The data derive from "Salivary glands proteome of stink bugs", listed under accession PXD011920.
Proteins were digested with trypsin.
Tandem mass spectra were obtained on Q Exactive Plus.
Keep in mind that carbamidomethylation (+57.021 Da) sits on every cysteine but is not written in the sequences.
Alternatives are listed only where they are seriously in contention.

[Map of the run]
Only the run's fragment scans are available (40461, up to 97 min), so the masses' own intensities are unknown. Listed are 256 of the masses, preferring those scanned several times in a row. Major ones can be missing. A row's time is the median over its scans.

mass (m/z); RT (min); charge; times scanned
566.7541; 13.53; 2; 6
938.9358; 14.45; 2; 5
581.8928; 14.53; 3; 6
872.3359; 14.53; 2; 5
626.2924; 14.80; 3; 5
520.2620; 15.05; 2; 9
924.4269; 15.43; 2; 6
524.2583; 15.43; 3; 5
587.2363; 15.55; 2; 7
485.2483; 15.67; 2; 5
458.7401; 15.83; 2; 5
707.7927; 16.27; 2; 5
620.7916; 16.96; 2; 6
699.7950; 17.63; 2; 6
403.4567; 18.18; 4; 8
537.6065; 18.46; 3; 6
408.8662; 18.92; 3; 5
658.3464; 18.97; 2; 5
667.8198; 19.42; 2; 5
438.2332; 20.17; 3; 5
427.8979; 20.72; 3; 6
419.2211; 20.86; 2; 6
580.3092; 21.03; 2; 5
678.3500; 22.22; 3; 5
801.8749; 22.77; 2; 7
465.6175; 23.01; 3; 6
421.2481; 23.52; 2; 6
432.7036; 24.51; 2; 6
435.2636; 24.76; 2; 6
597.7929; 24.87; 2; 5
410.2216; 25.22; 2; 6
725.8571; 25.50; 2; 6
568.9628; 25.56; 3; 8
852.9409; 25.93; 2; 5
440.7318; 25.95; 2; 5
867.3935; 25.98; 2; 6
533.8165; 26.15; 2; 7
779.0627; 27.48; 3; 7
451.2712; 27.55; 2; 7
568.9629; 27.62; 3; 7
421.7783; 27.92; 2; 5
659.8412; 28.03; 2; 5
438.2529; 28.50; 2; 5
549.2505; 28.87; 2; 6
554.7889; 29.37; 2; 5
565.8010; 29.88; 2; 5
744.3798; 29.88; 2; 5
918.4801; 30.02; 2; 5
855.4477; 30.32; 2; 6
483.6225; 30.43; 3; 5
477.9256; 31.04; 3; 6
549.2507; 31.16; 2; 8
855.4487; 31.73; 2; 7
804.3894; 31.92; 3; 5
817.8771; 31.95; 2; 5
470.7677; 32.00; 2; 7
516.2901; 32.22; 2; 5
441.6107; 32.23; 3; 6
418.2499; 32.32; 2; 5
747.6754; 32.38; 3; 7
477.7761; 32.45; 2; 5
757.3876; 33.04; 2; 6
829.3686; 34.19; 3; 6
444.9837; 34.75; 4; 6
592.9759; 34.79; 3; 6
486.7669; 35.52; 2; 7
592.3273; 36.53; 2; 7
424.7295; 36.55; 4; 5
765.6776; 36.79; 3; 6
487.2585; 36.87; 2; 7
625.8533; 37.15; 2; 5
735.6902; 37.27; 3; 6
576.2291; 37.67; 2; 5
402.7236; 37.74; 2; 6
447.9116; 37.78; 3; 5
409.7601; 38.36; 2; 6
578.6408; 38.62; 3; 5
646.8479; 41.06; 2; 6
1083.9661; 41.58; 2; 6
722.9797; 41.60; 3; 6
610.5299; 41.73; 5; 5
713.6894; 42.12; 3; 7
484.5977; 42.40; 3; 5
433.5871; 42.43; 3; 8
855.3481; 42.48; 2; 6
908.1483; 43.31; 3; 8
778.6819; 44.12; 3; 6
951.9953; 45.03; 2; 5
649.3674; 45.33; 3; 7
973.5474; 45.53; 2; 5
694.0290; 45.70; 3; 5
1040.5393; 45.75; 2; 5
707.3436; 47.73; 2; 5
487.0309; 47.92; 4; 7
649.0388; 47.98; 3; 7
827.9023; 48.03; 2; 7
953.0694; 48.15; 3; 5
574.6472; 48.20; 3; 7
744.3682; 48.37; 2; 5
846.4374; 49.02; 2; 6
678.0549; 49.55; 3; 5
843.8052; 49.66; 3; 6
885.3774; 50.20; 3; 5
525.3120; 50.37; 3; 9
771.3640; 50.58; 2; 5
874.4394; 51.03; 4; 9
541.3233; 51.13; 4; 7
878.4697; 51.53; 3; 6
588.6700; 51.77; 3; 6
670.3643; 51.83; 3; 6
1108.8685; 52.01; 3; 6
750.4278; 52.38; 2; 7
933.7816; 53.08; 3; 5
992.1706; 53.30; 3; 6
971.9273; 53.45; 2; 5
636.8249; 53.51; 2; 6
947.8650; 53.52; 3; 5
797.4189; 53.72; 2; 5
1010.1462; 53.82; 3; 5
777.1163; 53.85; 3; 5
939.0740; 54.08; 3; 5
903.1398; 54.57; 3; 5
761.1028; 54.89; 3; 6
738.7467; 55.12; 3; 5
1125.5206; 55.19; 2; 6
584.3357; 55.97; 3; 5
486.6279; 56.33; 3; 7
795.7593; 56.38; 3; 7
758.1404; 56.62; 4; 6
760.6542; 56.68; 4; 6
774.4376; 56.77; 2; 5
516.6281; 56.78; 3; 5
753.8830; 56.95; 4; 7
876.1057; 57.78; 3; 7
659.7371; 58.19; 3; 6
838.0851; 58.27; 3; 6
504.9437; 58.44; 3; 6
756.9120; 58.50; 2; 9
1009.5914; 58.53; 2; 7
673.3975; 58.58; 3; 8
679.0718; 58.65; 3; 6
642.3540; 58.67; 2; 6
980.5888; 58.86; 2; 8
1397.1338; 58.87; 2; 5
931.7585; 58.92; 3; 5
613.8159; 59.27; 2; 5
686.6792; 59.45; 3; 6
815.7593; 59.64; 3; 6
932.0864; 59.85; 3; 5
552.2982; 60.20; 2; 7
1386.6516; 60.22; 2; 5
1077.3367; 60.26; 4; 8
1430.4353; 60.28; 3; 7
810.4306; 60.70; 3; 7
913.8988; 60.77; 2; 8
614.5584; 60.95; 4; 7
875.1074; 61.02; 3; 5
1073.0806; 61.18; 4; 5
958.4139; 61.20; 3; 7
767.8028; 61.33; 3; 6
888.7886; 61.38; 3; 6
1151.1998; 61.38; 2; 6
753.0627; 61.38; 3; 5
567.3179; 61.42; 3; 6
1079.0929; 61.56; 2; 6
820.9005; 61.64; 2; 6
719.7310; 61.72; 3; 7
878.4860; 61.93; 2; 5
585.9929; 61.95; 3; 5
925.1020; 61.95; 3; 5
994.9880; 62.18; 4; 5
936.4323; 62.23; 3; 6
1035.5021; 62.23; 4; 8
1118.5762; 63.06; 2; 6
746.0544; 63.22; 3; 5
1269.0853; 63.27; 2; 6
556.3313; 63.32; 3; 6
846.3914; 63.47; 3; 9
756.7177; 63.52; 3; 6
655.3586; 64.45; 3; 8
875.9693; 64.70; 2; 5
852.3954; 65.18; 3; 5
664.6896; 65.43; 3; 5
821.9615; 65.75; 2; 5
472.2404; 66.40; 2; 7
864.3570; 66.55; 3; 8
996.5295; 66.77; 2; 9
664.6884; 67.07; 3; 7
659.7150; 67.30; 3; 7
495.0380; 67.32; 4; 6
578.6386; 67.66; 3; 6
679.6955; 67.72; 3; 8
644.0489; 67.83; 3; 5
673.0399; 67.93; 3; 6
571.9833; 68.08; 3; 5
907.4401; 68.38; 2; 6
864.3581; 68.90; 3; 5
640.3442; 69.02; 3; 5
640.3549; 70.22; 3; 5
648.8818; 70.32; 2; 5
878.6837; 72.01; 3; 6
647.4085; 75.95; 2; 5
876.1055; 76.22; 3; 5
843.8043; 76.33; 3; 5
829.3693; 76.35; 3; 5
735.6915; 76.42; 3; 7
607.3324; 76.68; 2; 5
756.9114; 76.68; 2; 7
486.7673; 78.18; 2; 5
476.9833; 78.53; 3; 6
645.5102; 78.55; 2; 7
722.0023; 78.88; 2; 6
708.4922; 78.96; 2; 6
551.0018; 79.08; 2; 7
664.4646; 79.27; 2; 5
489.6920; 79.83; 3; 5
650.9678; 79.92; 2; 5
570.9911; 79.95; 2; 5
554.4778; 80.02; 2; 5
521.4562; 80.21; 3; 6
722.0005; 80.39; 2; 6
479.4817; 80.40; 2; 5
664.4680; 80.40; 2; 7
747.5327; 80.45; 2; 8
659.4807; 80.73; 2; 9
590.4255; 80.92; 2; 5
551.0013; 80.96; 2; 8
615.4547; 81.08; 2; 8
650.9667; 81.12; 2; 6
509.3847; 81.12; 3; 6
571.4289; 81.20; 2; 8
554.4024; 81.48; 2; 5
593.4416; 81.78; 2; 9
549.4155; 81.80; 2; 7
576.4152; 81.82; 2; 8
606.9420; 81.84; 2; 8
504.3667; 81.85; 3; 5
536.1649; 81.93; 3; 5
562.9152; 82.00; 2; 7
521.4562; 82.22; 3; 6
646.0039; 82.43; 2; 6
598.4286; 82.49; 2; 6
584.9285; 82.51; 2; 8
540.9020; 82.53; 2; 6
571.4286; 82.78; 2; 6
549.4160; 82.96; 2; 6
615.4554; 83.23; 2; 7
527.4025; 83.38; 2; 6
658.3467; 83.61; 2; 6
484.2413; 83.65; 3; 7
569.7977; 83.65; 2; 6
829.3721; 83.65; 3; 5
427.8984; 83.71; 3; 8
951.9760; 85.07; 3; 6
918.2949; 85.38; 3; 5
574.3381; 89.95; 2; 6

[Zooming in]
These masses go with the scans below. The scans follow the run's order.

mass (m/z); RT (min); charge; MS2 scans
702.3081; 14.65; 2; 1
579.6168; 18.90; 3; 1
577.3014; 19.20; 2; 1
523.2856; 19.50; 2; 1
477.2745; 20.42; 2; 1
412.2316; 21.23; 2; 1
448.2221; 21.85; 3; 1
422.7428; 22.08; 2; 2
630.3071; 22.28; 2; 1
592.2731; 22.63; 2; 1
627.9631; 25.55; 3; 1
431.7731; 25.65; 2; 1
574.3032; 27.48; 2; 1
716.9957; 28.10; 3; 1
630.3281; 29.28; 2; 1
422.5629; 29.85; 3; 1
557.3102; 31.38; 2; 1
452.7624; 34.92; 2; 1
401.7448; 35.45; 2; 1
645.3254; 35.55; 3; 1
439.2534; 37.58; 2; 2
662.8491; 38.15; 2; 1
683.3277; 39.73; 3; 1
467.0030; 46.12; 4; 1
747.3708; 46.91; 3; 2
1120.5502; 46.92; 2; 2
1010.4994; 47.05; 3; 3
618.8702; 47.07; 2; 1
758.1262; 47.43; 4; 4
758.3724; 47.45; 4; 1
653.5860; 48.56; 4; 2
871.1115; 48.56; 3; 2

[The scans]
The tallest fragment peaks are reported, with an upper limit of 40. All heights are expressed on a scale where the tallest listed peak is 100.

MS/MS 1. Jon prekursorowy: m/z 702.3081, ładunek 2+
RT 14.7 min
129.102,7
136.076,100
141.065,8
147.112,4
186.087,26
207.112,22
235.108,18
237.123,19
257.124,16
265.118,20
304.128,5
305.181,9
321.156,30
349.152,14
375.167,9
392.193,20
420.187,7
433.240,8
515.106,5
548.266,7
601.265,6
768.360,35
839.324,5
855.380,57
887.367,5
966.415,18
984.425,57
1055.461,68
Top candidate: GGAYAESGYDQSAK
Probability correct: 0.99
Interpreted peaks:
129.102 y1-H2O
136.076 immonium Y
147.112 y1
186.087 b3
207.112 int(AY-CO)
235.108 int(AY)
305.181 y3
321.156 a4
349.152 b4
392.193 a5
420.187 b5
433.240 y4
548.266 y5
855.380 y8
966.415 y9-H2O
984.425 y9
1055.461 y10

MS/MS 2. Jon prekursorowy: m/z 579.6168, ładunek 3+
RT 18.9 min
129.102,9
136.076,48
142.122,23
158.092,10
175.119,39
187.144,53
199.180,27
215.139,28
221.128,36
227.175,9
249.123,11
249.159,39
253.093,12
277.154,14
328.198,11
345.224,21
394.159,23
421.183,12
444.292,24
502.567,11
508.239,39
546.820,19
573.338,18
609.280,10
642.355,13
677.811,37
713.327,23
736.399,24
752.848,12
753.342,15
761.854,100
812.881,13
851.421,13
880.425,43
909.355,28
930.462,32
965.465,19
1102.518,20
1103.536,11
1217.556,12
Top candidate: ITPAHDHNDYEVGIR
Probability correct: 0.99
Interpreted peaks:
136.076 immonium Y
158.092 y1-NH3
175.119 y1
187.144 a2
215.139 b2
253.093 int(HD)
328.198 y3-NH3
345.224 y3
421.183 int(PAHD)
444.292 y4
508.239 y13(3+)
573.338 y5
609.280 y10(2+)
677.811 y11(2+)
713.327 y12(2+)
736.399 y6
752.848 y13-H2O(2+)
753.342 y13-NH3(2+)
761.854 y13(2+)
851.421 y7
965.465 y8
1102.518 y9
1217.556 y10

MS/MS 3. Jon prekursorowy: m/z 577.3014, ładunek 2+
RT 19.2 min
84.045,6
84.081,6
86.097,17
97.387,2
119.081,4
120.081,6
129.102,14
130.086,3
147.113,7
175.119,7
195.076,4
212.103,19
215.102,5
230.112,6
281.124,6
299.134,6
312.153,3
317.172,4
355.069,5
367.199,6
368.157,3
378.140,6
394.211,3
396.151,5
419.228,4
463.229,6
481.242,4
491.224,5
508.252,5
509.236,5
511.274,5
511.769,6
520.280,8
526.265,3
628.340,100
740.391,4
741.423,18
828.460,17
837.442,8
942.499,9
Top candidate: GGPNSLPEQVR
Probability correct: 0.99
Interpreted peaks:
84.045 immonium E-H2O
86.097 immonium L/I
175.119 y1
212.103 b3
281.124 int(PNS-H2O)
299.134 int(PNS)
396.151 b5-NH3
508.252 b6-H2O
509.236 b6-NH3
511.274 y9-H2O(2+)
511.769 y9-NH3(2+)
520.280 y9(2+)
526.265 b6
628.340 y5
741.423 y6
828.460 y7
942.499 y8

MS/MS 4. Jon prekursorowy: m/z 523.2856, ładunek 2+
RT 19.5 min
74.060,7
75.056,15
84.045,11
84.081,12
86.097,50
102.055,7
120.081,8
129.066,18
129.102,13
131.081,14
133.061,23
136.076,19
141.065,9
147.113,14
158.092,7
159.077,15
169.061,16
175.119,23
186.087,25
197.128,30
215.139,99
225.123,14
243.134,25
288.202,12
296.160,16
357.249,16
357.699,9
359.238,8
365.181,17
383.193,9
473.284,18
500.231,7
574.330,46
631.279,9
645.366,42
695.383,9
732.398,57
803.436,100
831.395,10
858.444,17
Top candidate: EIASATNALR
Probability correct: 0.99
Interpreted peaks:
74.060 immonium T
84.045 immonium E-H2O
86.097 immonium L/I
102.055 a1
131.081 int(AS-CO)
141.065 int(AS-H2O)
158.092 y1-NH3
159.077 int(AS)
175.119 y1
186.087 int(NA)
215.139 a2
225.123 b2-H2O
243.134 b2
288.202 y2
296.160 b3-H2O
357.699 y7-H2O(2+)
359.238 y3
383.193 b4-H2O
473.284 y4
574.330 y5
645.366 y6
732.398 y7
803.436 y8

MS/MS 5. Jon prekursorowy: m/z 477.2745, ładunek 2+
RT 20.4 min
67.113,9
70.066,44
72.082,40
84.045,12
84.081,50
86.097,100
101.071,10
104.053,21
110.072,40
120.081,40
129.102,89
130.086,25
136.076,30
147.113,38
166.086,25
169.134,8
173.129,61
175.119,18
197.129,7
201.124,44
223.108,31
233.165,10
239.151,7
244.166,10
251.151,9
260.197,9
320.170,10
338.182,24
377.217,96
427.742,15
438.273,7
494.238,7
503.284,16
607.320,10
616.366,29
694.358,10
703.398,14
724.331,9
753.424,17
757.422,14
Top candidate: SLHLENIK
Probability correct: 0.98
Interpreted peaks:
84.045 immonium E-H2O
84.081 immonium K-NH3
86.097 immonium L/I
110.072 immonium H
129.102 y1-H2O
130.086 y1-NH3
147.113 y1
173.129 a2
201.124 b2
251.151 int(LH)
260.197 y2
320.170 b3-H2O
338.182 b3
377.217 y6(2+)
494.238 int(HLEN)
503.284 y4
616.366 y5
694.358 b6
753.424 y6

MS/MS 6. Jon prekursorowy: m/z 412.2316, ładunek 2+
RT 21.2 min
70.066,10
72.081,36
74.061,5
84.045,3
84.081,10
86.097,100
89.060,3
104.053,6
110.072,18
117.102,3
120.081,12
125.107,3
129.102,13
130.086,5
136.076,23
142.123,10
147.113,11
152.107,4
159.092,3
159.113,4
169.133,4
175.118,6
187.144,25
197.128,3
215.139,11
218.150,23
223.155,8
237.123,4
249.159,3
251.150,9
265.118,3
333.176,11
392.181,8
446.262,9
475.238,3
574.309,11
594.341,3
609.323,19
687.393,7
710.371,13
Top candidate: LTYLDAK
Probability correct: 0.95
Interpreted peaks:
74.061 immonium T
84.081 immonium K-NH3
86.097 immonium L/I
129.102 y1-H2O
130.086 y1-NH3
136.076 immonium Y
147.113 y1
187.144 a2
197.128 b2-H2O
215.139 b2
218.150 y2
237.123 int(TY-CO)
265.118 int(TY)
333.176 y3
392.181 int(YLD)
446.262 y4
609.323 y5
710.371 y6

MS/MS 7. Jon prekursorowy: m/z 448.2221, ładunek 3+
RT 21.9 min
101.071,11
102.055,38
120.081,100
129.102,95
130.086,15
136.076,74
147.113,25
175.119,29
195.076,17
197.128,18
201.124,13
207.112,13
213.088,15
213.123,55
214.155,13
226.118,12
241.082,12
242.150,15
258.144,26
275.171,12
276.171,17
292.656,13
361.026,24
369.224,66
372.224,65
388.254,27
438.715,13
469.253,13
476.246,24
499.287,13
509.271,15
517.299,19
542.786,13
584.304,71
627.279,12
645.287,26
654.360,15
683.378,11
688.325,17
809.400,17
Top candidate: EEFKEYELQK
Probability correct: 0.99
Interpreted peaks:
101.071 immonium Q
102.055 a1
120.081 immonium F
129.102 y1-H2O
130.086 y1-NH3
136.076 immonium Y
147.113 y1
241.082 b2-H2O
258.144 y2-NH3
275.171 y2
388.254 y3
469.253 y7(2+)
499.287 y4-H2O
517.299 y4
542.786 y8(2+)
645.287 b5-H2O
809.400 y6

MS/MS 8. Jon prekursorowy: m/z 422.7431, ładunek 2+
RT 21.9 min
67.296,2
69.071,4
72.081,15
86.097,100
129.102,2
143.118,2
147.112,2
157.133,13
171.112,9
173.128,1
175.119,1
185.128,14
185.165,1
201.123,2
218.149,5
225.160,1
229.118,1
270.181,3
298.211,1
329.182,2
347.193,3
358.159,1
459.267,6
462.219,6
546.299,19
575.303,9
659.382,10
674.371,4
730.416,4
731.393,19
Top candidate: IGVLDEAK
Probability correct: 0.99
Interpreted peaks:
72.081 immonium V
86.097 immonium L/I
129.102 y1-H2O
143.118 a2
147.112 y1
171.112 b2
201.123 y2-NH3
218.149 y2
229.118 int(LD)
270.181 b3
329.182 y3-H2O
347.193 y3
358.159 int(LDE)
462.219 y4
575.303 y5
674.371 y6
731.393 y7

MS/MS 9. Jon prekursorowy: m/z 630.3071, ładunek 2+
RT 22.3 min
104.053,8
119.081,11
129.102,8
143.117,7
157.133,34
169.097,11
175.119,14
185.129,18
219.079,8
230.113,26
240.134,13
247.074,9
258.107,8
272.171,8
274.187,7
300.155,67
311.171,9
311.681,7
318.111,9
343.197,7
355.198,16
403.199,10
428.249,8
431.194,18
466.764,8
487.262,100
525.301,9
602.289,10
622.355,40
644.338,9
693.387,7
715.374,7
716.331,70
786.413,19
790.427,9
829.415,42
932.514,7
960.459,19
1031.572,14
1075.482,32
Top candidate: LADMINDPQSR
Probability correct: 0.99
Interpreted peaks:
104.053 immonium M
157.133 a2
175.119 y1
185.129 b2
219.079 int(DM-CO)
247.074 int(DM)
300.155 b3
318.111 int(ADM)
403.199 a4
431.194 b4
487.262 y4
602.289 y5
716.331 y6
829.415 y7
960.459 y8
1075.482 y9

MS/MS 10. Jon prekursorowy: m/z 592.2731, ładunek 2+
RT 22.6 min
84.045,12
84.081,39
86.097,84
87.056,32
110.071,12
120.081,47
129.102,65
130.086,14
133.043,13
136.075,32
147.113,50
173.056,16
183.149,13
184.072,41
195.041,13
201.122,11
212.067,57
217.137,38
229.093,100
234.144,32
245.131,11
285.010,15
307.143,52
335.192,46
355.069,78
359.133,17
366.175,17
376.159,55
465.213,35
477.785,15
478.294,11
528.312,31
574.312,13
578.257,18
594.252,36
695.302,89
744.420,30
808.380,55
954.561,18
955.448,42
Top candidate: NNFLTESACK
Probability correct: 0.99
Interpreted peaks:
84.045 immonium E-H2O
84.081 immonium K-NH3
86.097 immonium L/I
87.056 a1
120.081 immonium F
129.102 y1-H2O
130.086 y1-NH3
133.043 immonium C(cam)
147.113 y1
212.067 b2-NH3
229.093 b2
307.143 y2
359.133 b3-NH3
376.159 b3
465.213 y4
594.252 y5
695.302 y6
808.380 y7
955.448 y8

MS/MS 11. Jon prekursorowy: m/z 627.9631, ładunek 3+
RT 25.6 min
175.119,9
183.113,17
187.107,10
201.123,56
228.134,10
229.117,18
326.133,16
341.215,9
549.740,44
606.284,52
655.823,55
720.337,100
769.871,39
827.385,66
Top candidate: no reliable match

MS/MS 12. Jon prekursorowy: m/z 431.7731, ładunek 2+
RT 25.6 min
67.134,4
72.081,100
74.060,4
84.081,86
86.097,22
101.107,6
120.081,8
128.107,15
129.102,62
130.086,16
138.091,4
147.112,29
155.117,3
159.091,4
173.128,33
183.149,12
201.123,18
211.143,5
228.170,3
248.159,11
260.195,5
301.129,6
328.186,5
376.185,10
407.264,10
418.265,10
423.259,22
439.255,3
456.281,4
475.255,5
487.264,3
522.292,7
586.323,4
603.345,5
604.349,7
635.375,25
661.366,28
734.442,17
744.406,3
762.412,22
Top candidate: KVIDFIK
Probability correct: 0.50
Runners-up: KVLDFLK, probability 0.50
I/L variants: identical fragment masses.
Interpreted peaks (top candidate):
72.081 immonium V
84.081 immonium K-NH3
86.097 immonium L/I
101.107 a1
120.081 immonium F
129.102 y1-H2O
130.086 y1-NH3
147.112 y1
211.143 b2-NH3
228.170 b2
260.195 y2
328.186 int(VID)
376.185 int(IDF)
407.264 y3
423.259 parent-NH3(2+)
439.255 b4-NH3
456.281 b4
475.255 int(VIDF)
522.292 y4
586.323 b5-NH3
603.345 b5
635.375 y5
734.442 y6

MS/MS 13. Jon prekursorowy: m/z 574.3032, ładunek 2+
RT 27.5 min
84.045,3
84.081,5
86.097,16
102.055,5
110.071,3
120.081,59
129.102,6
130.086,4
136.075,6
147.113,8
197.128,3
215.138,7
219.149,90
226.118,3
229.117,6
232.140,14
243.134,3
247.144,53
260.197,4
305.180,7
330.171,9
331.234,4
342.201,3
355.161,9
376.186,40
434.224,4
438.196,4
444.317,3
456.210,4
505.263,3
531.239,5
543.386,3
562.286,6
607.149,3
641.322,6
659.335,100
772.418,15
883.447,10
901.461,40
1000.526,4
Top candidate: FVELPGAETGK
Probability correct: 0.99
Interpreted peaks:
84.045 immonium E-H2O
84.081 immonium K-NH3
86.097 immonium L/I
102.055 immonium E
120.081 immonium F
129.102 y1-H2O
130.086 y1-NH3
147.113 y1
215.138 int(EL-CO)
219.149 a2
226.118 int(PGA)
229.117 int(VE)
243.134 int(EL)
247.144 b2
305.180 y3
330.171 y7(2+)
342.201 int(VEL)
355.161 int(PGAE)
376.186 b3
434.224 y4
456.210 int(PGAET)
505.263 y5
562.286 y6
641.322 y7-H2O
659.335 y7
772.418 y8
883.447 y9-H2O
901.461 y9
1000.526 y10

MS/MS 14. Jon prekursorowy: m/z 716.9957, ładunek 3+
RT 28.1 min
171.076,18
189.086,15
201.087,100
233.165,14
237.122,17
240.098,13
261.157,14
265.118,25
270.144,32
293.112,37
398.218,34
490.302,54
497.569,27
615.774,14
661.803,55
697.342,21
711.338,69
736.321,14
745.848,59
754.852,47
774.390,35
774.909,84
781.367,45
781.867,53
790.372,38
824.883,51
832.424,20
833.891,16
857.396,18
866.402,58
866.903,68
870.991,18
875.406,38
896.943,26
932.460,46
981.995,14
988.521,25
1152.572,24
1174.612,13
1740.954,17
Top candidate: FIHTNWTGHGGNVSASTYEA
Probability correct: 0.90
Interpreted peaks:
171.076 int(ST-H2O)
189.086 int(ST)
201.087 y2-H2O
233.165 a2
237.122 int(TY-CO)
261.157 b2
265.118 int(TY)
293.112 int(YE)
398.218 b3
661.803 b12(2+)
711.338 b13(2+)
745.848 b14-H2O(2+)
754.852 b14(2+)
790.372 b15(2+)
824.883 b16-H2O(2+)
833.891 b16(2+)
875.406 b17-H2O(2+)

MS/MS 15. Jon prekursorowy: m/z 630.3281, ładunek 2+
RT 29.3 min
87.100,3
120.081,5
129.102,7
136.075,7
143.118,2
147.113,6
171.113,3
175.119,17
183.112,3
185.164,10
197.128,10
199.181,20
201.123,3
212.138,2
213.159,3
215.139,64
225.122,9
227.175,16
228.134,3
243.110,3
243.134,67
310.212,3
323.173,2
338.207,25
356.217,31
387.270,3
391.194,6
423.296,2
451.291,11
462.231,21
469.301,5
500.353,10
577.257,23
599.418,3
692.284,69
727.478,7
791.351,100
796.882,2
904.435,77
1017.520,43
Top candidate: EIILVDDASER
Probability correct: 0.99
Interpreted peaks:
175.119 y1
185.164 int(LV-CO)
199.181 int(II-CO)
213.159 int(LV)
215.139 a2
225.122 b2-H2O
227.175 int(II)
243.134 b2
338.207 b3-H2O
356.217 b3
391.194 y3
451.291 b4-H2O
462.231 y4
469.301 b4
577.257 y5
692.284 y6
791.351 y7
904.435 y8
1017.520 y9

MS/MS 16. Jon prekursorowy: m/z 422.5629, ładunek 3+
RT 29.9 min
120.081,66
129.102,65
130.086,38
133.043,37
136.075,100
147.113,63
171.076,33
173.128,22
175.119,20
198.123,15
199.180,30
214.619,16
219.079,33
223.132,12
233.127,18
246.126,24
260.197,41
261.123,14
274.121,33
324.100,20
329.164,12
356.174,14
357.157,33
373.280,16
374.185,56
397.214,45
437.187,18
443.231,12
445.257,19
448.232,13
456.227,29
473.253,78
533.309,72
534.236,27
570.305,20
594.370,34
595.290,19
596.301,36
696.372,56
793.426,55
Top candidate: KMNVPYCIIK
Probability correct: 0.99
Interpreted peaks:
129.102 y1-H2O
130.086 y1-NH3
133.043 immonium C(cam)
136.075 immonium Y
147.113 y1
233.127 int(PY-CO)
246.126 int(CI-CO)
260.197 y2
261.123 int(PY)
274.121 int(CI)
324.100 int(YC)
356.174 b3-H2O
357.157 b3-NH3
373.280 y3
374.185 b3
397.214 y6(2+)
437.187 int(YCI)
445.257 a4
456.227 b4-NH3
473.253 b4
533.309 y4
534.236 int(PYCI)
570.305 b5
696.372 y5
793.426 y6

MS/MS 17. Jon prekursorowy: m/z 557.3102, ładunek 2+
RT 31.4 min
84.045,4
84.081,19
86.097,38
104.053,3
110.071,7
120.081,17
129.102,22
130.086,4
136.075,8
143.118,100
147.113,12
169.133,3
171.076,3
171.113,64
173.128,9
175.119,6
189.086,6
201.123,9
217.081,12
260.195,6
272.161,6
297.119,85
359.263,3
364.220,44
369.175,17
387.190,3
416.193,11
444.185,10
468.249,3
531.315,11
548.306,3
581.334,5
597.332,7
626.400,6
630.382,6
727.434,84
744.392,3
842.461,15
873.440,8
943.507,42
Top candidate: AVTDPVGDVLK
Probability correct: 0.99
Interpreted peaks:
84.081 immonium K-NH3
86.097 immonium L/I
129.102 y1-H2O
130.086 y1-NH3
143.118 a2
147.113 y1
171.113 b2
173.128 int(VT-CO)
189.086 int(TD-CO)
201.123 int(VT)
217.081 int(TD)
260.195 y2
272.161 b3
359.263 y3
364.220 y7(2+)
369.175 b4-H2O
387.190 b4
531.315 y5
548.306 parent-H2O(2+)
630.382 y6
727.434 y7
842.461 y8
943.507 y9

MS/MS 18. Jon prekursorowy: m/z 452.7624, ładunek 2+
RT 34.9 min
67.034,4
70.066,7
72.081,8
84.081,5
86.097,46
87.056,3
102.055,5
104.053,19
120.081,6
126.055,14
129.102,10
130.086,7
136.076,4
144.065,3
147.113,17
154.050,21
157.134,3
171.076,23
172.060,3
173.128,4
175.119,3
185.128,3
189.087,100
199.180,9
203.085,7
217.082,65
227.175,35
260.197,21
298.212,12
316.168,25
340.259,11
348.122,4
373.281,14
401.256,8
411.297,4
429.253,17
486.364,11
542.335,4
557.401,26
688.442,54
Top candidate: SEMALLLK
Probability correct: 0.99
Interpreted peaks:
84.081 immonium K-NH3
86.097 immonium L/I
102.055 immonium E
104.053 immonium M
129.102 y1-H2O
130.086 y1-NH3
147.113 y1
157.134 int(AL-CO)
185.128 int(AL)
189.087 a2
199.180 int(LL-CO)
203.085 int(MA)
217.082 b2
227.175 int(LL)
260.197 y2
298.212 int(ALL)
316.168 int(MAL)
340.259 int(LLL)
348.122 b3
373.281 y3
411.297 int(ALLL)
429.253 int(MALL)
486.364 y4
557.401 y5
688.442 y6

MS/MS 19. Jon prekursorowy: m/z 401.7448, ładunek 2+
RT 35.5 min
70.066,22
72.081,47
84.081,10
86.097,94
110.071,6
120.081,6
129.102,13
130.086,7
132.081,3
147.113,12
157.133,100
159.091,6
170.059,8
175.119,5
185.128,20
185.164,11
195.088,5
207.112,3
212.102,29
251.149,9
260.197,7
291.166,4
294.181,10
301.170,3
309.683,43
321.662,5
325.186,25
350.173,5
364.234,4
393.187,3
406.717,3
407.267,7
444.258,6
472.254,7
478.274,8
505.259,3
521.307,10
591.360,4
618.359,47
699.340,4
Top candidate: ALPNIFK
Probability correct: 0.95
Interpreted peaks:
70.066 immonium P
84.081 immonium K-NH3
86.097 immonium L/I
120.081 immonium F
129.102 y1-H2O
130.086 y1-NH3
147.113 y1
157.133 a2
185.128 b2
212.102 int(PN)
294.181 y2
301.170 y5-NH3(2+)
309.683 y5(2+)
325.186 int(LPN)
407.267 y3
472.254 int(PNIF)
521.307 y4
618.359 y5

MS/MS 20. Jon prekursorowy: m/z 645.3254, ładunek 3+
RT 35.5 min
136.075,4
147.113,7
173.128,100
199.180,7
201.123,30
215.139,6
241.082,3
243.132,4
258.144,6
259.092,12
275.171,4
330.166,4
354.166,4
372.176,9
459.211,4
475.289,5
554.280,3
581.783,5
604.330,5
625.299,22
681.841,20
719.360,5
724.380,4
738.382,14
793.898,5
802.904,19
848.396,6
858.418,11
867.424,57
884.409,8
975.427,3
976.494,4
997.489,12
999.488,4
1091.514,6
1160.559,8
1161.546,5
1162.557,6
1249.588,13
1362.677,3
Top candidate: SLEELLSADKEDESLQK
Probability correct: 0.99
Interpreted peaks:
147.113 y1
173.128 a2
201.123 b2
215.139 int(LE-CO)
241.082 int(EE-H2O)
243.132 int(LE)
258.144 y2-NH3
259.092 int(EE)
275.171 y2
330.166 b3
354.166 int(LEE-H2O)
372.176 int(LEE)
459.211 b4
475.289 y4
554.280 b5-H2O
581.783 y10(2+)
604.330 y5
625.299 y11(2+)
681.841 y12(2+)
719.360 y6
738.382 y13(2+)
793.898 y14-H2O(2+)
802.904 y14(2+)
848.396 y7
858.418 y15-H2O(2+)
867.424 y15(2+)
976.494 y8
1091.514 y9
1162.557 y10
1249.588 y11
1362.677 y12

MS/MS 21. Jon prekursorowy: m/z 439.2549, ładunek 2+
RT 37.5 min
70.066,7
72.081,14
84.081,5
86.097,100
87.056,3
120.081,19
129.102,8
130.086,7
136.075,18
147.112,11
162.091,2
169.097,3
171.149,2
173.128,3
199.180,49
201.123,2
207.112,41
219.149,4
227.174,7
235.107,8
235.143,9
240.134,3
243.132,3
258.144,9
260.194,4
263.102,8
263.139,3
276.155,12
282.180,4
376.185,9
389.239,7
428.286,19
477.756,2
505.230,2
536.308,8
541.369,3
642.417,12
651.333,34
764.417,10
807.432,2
Top candidate: LIDFLEK
Probability correct: 0.99
Interpreted peaks:
84.081 immonium K-NH3
86.097 immonium L/I
120.081 immonium F
129.102 y1-H2O
130.086 y1-NH3
147.112 y1
199.180 a2
227.174 b2
235.107 int(DF-CO)
243.132 int(LE)
258.144 y2-H2O
263.102 int(DF)
276.155 y2
376.185 int(IDF)
389.239 y3
505.230 int(DFLE)
536.308 y4
651.333 y5
764.417 y6

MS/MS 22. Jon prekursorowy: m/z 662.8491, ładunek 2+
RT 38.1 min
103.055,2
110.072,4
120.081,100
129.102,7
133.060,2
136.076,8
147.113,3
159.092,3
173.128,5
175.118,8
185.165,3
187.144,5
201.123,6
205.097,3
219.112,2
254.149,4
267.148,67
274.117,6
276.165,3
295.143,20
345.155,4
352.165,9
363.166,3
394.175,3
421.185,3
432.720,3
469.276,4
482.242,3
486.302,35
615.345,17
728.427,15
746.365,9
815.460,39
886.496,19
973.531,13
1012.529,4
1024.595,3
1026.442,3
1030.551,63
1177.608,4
Top candidate: FFGSASLEPITR
Probability correct: 0.99
Interpreted peaks:
120.081 immonium F
173.128 int(SL-CO)
175.118 y1
201.123 int(SL)
205.097 int(FG)
267.148 a2
276.165 y2
295.143 b2
352.165 b3
363.166 int(FGSA)
421.185 b4-H2O
469.276 y4-NH3
486.302 y4
615.345 y5
728.427 y6
815.460 y7
886.496 y8
973.531 y9
1030.551 y10
1177.608 y11

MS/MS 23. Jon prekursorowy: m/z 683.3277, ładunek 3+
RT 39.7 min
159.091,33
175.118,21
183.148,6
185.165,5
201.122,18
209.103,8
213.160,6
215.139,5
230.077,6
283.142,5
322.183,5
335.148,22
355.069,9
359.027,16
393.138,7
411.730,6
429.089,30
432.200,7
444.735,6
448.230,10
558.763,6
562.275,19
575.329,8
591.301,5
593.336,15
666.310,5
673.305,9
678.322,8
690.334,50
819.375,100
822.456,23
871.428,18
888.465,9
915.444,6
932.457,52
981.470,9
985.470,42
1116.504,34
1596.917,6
Top candidate: AHLGTLYDNMLEQNLCR
Probability correct: 0.99
Interpreted peaks:
175.118 y1
209.103 b2
215.139 int(TL)
230.077 int(DN)
322.183 b3
335.148 y2
393.138 int(YDN)
448.230 y3
558.763 b10(2+)
562.275 y4
575.329 b6-H2O
593.336 b6
673.305 y5-NH3
690.334 y5
819.375 y6
871.428 b8
915.444 y7-NH3
932.457 y7
985.470 b9
1116.504 b10

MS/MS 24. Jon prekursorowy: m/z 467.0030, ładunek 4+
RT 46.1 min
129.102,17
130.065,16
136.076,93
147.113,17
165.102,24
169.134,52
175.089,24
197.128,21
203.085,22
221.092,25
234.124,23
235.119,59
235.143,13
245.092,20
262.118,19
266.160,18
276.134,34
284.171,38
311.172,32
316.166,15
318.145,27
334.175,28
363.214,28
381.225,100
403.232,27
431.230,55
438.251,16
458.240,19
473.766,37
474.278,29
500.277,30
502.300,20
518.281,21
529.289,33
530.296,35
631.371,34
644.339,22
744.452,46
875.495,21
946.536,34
Top candidate: YGLPVNFQAMLIHPHK
Probability correct: 0.99
Interpreted peaks:
129.102 y1-H2O
136.076 immonium Y
147.113 y1
169.134 int(PV-CO)
197.128 int(PV)
203.085 b2-H2O
221.092 b2
234.124 int(NF-CO)
235.119 int(HP)
262.118 int(NF)
266.160 y2-H2O
276.134 int(FQ)
284.171 y2
311.172 int(PVN)
316.166 b3-H2O
334.175 b3
363.214 y3-H2O
381.225 y3
403.232 a4
431.230 b4
438.251 y7(2+)
458.240 int(PVNF)
473.766 y8(2+)
500.277 y4-H2O
502.300 a5
518.281 y4
529.289 y9-NH3(2+)
530.296 b5
631.371 y5
644.339 b6
744.452 y6
875.495 y7
946.536 y8

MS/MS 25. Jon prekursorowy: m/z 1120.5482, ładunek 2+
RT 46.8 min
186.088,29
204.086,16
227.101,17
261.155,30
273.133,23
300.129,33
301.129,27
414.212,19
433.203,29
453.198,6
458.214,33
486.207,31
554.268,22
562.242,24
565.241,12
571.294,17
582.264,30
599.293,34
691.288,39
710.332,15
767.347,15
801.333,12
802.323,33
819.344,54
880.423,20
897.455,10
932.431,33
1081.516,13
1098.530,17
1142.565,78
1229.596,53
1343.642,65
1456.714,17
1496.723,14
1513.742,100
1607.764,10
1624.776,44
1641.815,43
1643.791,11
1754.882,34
Top candidate: GQNWLQGLNSPLIQEEGDNK
Probability correct: 0.99
Interpreted peaks:
186.088 b2
261.155 y2
273.133 int(NW-CO)
300.129 b3
301.129 int(NW)
414.212 int(NWL)
433.203 y4
458.214 a4
486.207 b4
562.242 y5
571.294 a5
582.264 b5-NH3
599.293 b5
691.288 y6
767.347 b7-NH3
801.333 y7-H2O
802.323 y7-NH3
819.344 y7
880.423 b8-NH3
897.455 b8
932.431 y8
1098.530 b10
1142.565 y10
1229.596 y11
1343.642 y12
1456.714 y13
1496.723 y14-NH3
1513.742 y14
1624.776 y15-NH3
1641.815 y15
1754.882 y16

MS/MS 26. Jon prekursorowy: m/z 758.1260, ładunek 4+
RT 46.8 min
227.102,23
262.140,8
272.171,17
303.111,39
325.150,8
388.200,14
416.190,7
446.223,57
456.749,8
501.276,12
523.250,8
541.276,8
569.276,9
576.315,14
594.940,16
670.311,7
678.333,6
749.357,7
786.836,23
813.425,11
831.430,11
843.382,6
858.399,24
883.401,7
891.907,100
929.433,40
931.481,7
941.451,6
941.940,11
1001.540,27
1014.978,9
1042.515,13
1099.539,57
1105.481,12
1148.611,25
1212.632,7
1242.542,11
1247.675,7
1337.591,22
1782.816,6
Top candidate: KIGYNPASVAFVPISGWHGDNMLEPSDK
Probability correct: 0.90
Interpreted peaks:
227.102 int(EP)
262.140 y2
446.223 y4
456.749 b9-H2O(2+)
501.276 b10(2+)
541.276 int(PISGW)
576.315 b5
594.940 y16(3+)
678.333 int(PISGWH)
786.836 y14(2+)
813.425 b8-H2O
831.430 b8
843.382 y15(2+)
883.401 y16-NH3(2+)
891.907 y16(2+)
941.451 y17(2+)
1001.540 b10
1014.978 y18(2+)
1105.481 y10
1148.611 b11
1242.542 y11
1247.675 b12
1782.816 y16

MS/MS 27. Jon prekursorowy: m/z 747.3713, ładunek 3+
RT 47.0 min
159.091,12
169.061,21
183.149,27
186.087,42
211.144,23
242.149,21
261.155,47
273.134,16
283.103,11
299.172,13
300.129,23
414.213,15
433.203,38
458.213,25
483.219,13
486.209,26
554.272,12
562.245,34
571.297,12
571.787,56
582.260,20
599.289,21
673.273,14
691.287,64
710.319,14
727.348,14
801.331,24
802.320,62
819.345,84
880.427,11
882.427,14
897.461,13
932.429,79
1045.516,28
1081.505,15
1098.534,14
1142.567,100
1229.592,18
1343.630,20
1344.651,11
The same neutral mass as scan 25, at another charge and at about the same time. The peaks in common include scan 25's y4, y5, y6, y7, y8, y10, y11 and y12.
Top candidate: GQNWLQGLNSPLIQEEGDNK
Probability correct: 0.99
Interpreted peaks:
159.091 immonium W
169.061 b2-NH3
183.149 int(PL-CO)
186.087 b2
211.144 int(PL)
242.149 int(LQ)
261.155 y2
283.103 b3-NH3
299.172 int(LQG)
300.129 b3
414.213 int(NWL)
433.203 y4
458.213 a4
486.209 b4
562.245 y5
571.297 a5
571.787 y10(2+)
582.260 b5-NH3
599.289 b5
673.273 y6-H2O
691.287 y6
710.319 b6-NH3
727.348 b6
801.331 y7-H2O
802.320 y7-NH3
819.345 y7
880.427 b8-NH3
897.461 b8
932.429 y8
1045.516 y9
1081.505 b10-NH3
1098.534 b10
1142.567 y10
1229.592 y11
1343.630 y12

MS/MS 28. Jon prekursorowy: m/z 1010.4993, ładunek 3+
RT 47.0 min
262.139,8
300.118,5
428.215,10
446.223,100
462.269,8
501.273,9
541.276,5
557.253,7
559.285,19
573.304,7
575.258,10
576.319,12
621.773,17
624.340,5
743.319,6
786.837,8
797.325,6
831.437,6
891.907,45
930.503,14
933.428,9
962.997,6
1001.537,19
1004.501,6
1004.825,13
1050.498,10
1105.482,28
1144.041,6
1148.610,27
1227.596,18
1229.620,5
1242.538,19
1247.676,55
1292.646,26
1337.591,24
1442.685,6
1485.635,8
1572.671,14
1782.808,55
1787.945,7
Same neutral mass as scan 26, in a different charge state and at about the same time. The peaks in common include that scan's b12, y2, y4, y10, y11, y14(2+), y16 and y16(2+).
Top candidate: KIGYNPASVAFVPISGWHGDNMLEPSDK
Probability correct: 0.99
Interpreted peaks:
262.139 y2
300.118 int(PSD)
428.215 y4-H2O
446.223 y4
462.269 b4
501.273 b10(2+)
541.276 int(PISGW)
557.253 y5-H2O
559.285 b5-NH3
573.304 int(PASVAF)
575.258 y5
576.319 b5
621.773 y11(2+)
624.340 b12(2+)
743.319 y13(2+)
786.837 y14(2+)
831.437 b8
891.907 y16(2+)
930.503 b9
933.428 y8
962.997 b18(2+)
1001.537 b10
1004.501 parent-H2O(3+)
1004.825 parent-NH3(3+)
1050.498 y19(2+)
1105.482 y10
1148.610 b11
1227.596 y23(2+)
1242.538 y11
1247.676 b12
1292.646 b24(2+)
1442.685 y27-NH3(2+)
1485.635 y13
1572.671 y14
1782.808 y16
1787.945 b17

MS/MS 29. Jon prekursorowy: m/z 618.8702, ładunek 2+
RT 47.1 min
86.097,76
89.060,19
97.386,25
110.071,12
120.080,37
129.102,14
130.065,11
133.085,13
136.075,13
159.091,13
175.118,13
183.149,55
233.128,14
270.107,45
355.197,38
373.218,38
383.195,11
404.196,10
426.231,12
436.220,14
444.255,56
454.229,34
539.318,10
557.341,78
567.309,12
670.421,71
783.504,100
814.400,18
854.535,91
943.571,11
Top candidate: DGPIALILAPTR
Probability correct: 0.99
Interpreted peaks:
86.097 immonium L/I
175.118 y1
270.107 b3
355.197 a4
373.218 y3
383.195 b4
426.231 a5
436.220 b5-H2O
444.255 y4
454.229 b5
539.318 a6
557.341 y5
567.309 b6
670.421 y6
783.504 y7
854.535 y8

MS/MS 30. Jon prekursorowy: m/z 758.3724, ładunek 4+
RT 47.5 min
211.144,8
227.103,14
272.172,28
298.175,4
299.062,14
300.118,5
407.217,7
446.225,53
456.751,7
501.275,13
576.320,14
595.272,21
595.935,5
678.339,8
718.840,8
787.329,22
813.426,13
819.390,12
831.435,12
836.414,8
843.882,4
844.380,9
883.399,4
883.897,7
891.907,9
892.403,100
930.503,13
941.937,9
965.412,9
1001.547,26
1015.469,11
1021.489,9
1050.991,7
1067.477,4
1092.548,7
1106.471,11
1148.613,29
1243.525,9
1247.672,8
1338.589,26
Compared with scan 28, the neutral mass is about 0.98 Da heavier. Shared peaks include that scan's b5, b8, b9, b10, b10(2+), b11, b12 and y4. Moved by the same mass, divided by the ion's charge: scan 28's y10 to 1106.471, y11 to 1243.525, y14(2+) to 787.329, y16(2+) to 892.403, y19(2+) to 1050.991.
Top candidate: KIGYNPASVAFVPISGWHGDN(+0.98)MLEPSDK
Probability correct: 0.85
Interpreted peaks:
211.144 int(PI)
227.103 int(EP)
298.175 int(PIS)
300.118 int(PSD)
407.217 b8-H2O(2+)
446.225 y4
456.751 b9-H2O(2+)
501.275 b10(2+)
576.320 b5
595.272 y16(3+)
678.339 int(PISGWH)
787.329 y14(2+)
813.426 b8-H2O
819.390 y7
831.435 b8
843.882 y15(2+)
883.399 y16-H2O(2+)
883.897 y16-NH3(2+)
892.403 y16(2+)
930.503 b9
941.937 y17(2+)
1001.547 b10
1015.469 y18(2+)
1050.991 y19(2+)
1106.471 y10
1148.613 b11
1243.525 y11
1247.672 b12

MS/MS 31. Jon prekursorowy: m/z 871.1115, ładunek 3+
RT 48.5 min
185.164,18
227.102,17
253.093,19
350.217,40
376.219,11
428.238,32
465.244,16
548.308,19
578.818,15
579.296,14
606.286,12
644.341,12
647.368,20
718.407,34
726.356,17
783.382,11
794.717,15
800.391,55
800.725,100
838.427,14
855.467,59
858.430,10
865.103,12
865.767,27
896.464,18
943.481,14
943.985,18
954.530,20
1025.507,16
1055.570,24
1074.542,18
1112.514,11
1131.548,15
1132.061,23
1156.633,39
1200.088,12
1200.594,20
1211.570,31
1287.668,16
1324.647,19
Top candidate: VIHDNFGIEEGLMTTVHAVTATQK
Probability correct: 0.99
Interpreted peaks:
185.164 a2
253.093 int(HD)
350.217 b3
376.219 y3
428.238 y8(2+)
465.244 b4
548.308 y5
578.818 y11(2+)
579.296 b5
606.286 b11(2+)
644.341 y12(2+)
647.368 y6
718.407 y7
726.356 b6
783.382 b7
800.391 y22(3+)
800.725 y22(3+) iso1
838.427 y8-NH3
855.467 y8
858.430 y16(2+)
865.103 parent-H2O(3+)
896.464 b8
943.481 y18(2+)
943.985 y18(2+) iso1
954.530 y9
1025.507 b9
1055.570 y10
1074.542 b20-NH3(2+)
1131.548 y21(2+)
1156.633 y11
1200.088 y22(2+)
1200.594 y22(2+) iso1
1211.570 b11
1287.668 y12
1324.647 b12

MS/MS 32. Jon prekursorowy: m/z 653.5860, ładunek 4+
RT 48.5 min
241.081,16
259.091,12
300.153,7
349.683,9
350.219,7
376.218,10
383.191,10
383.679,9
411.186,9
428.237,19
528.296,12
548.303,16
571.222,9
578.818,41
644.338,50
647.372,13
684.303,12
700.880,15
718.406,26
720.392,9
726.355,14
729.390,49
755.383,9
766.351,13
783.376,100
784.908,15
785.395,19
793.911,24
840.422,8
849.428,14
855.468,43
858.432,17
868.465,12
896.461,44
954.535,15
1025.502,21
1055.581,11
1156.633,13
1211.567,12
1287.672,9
Same neutral mass as scan 31, at another charge and at about the same time. Shared peaks include that scan's y8(2+), y9, y10, y11, y11(2+), y12, y12(2+) and y16(2+).
Top candidate: VIHDNFGIEEGLMTTVHAVTATQK
Probability correct: 0.99
Interpreted peaks:
241.081 int(EE-H2O)
259.091 int(EE)
300.153 int(GIE)
350.219 b3
376.218 y3
383.191 b7-H2O(2+)
383.679 b7-NH3(2+)
428.237 y8(2+)
528.296 y10(2+)
548.303 y5
578.818 y11(2+)
644.338 y12(2+)
647.372 y6
700.880 y13(2+)
718.406 y7
720.392 y14-H2O(2+)
726.355 b6
729.390 y14(2+)
755.383 a7
766.351 b7-NH3
783.376 b7
784.908 y15-H2O(2+)
785.395 y15-NH3(2+)
793.911 y15(2+)
849.428 y16-H2O(2+)
855.468 y8
858.432 y16(2+)
868.465 a8
896.461 b8
954.535 y9
1025.502 b9
1055.581 y10
1156.633 y11
1211.567 b11
1287.672 y12

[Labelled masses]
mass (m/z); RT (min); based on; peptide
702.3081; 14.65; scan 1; GGAYAESGYDQSAK
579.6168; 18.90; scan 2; ITPAHDHNDYEVGIR
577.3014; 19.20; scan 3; GGPNSLPEQVR
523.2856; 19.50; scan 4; EIASATNALR
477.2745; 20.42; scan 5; SLHLENIK
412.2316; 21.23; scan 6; LTYLDAK
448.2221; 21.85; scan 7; EEFKEYELQK
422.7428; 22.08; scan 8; IGVLDEAK
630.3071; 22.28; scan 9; LADMINDPQSR
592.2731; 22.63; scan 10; NNFLTESACK
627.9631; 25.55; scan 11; no label
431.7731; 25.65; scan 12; KVIDFIK (I or L uncertain)
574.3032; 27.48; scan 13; FVELPGAETGK
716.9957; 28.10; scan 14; FIHTNWTGHGGNVSASTYEA
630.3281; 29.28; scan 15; EIILVDDASER
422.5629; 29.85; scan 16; KMNVPYCIIK
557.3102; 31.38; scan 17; AVTDPVGDVLK
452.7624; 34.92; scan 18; SEMALLLK
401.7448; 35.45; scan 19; ALPNIFK
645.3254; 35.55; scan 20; SLEELLSADKEDESLQK
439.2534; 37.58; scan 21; LIDFLEK
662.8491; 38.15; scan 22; FFGSASLEPITR
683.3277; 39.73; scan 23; AHLGTLYDNMLEQNLCR
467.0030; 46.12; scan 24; YGLPVNFQAMLIHPHK
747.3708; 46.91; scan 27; GQNWLQGLNSPLIQEEGDNK
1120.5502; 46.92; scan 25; GQNWLQGLNSPLIQEEGDNK
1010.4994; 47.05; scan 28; KIGYNPASVAFVPISGWHGDNMLEPSDK
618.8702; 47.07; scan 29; DGPIALILAPTR
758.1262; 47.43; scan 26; KIGYNPASVAFVPISGWHGDNMLEPSDK
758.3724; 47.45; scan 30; KIGYNPASVAFVPISGWHGDN(+0.98)MLEPSDK
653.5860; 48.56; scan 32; VIHDNFGIEEGLMTTVHAVTATQK
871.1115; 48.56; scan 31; VIHDNFGIEEGLMTTVHAVTATQK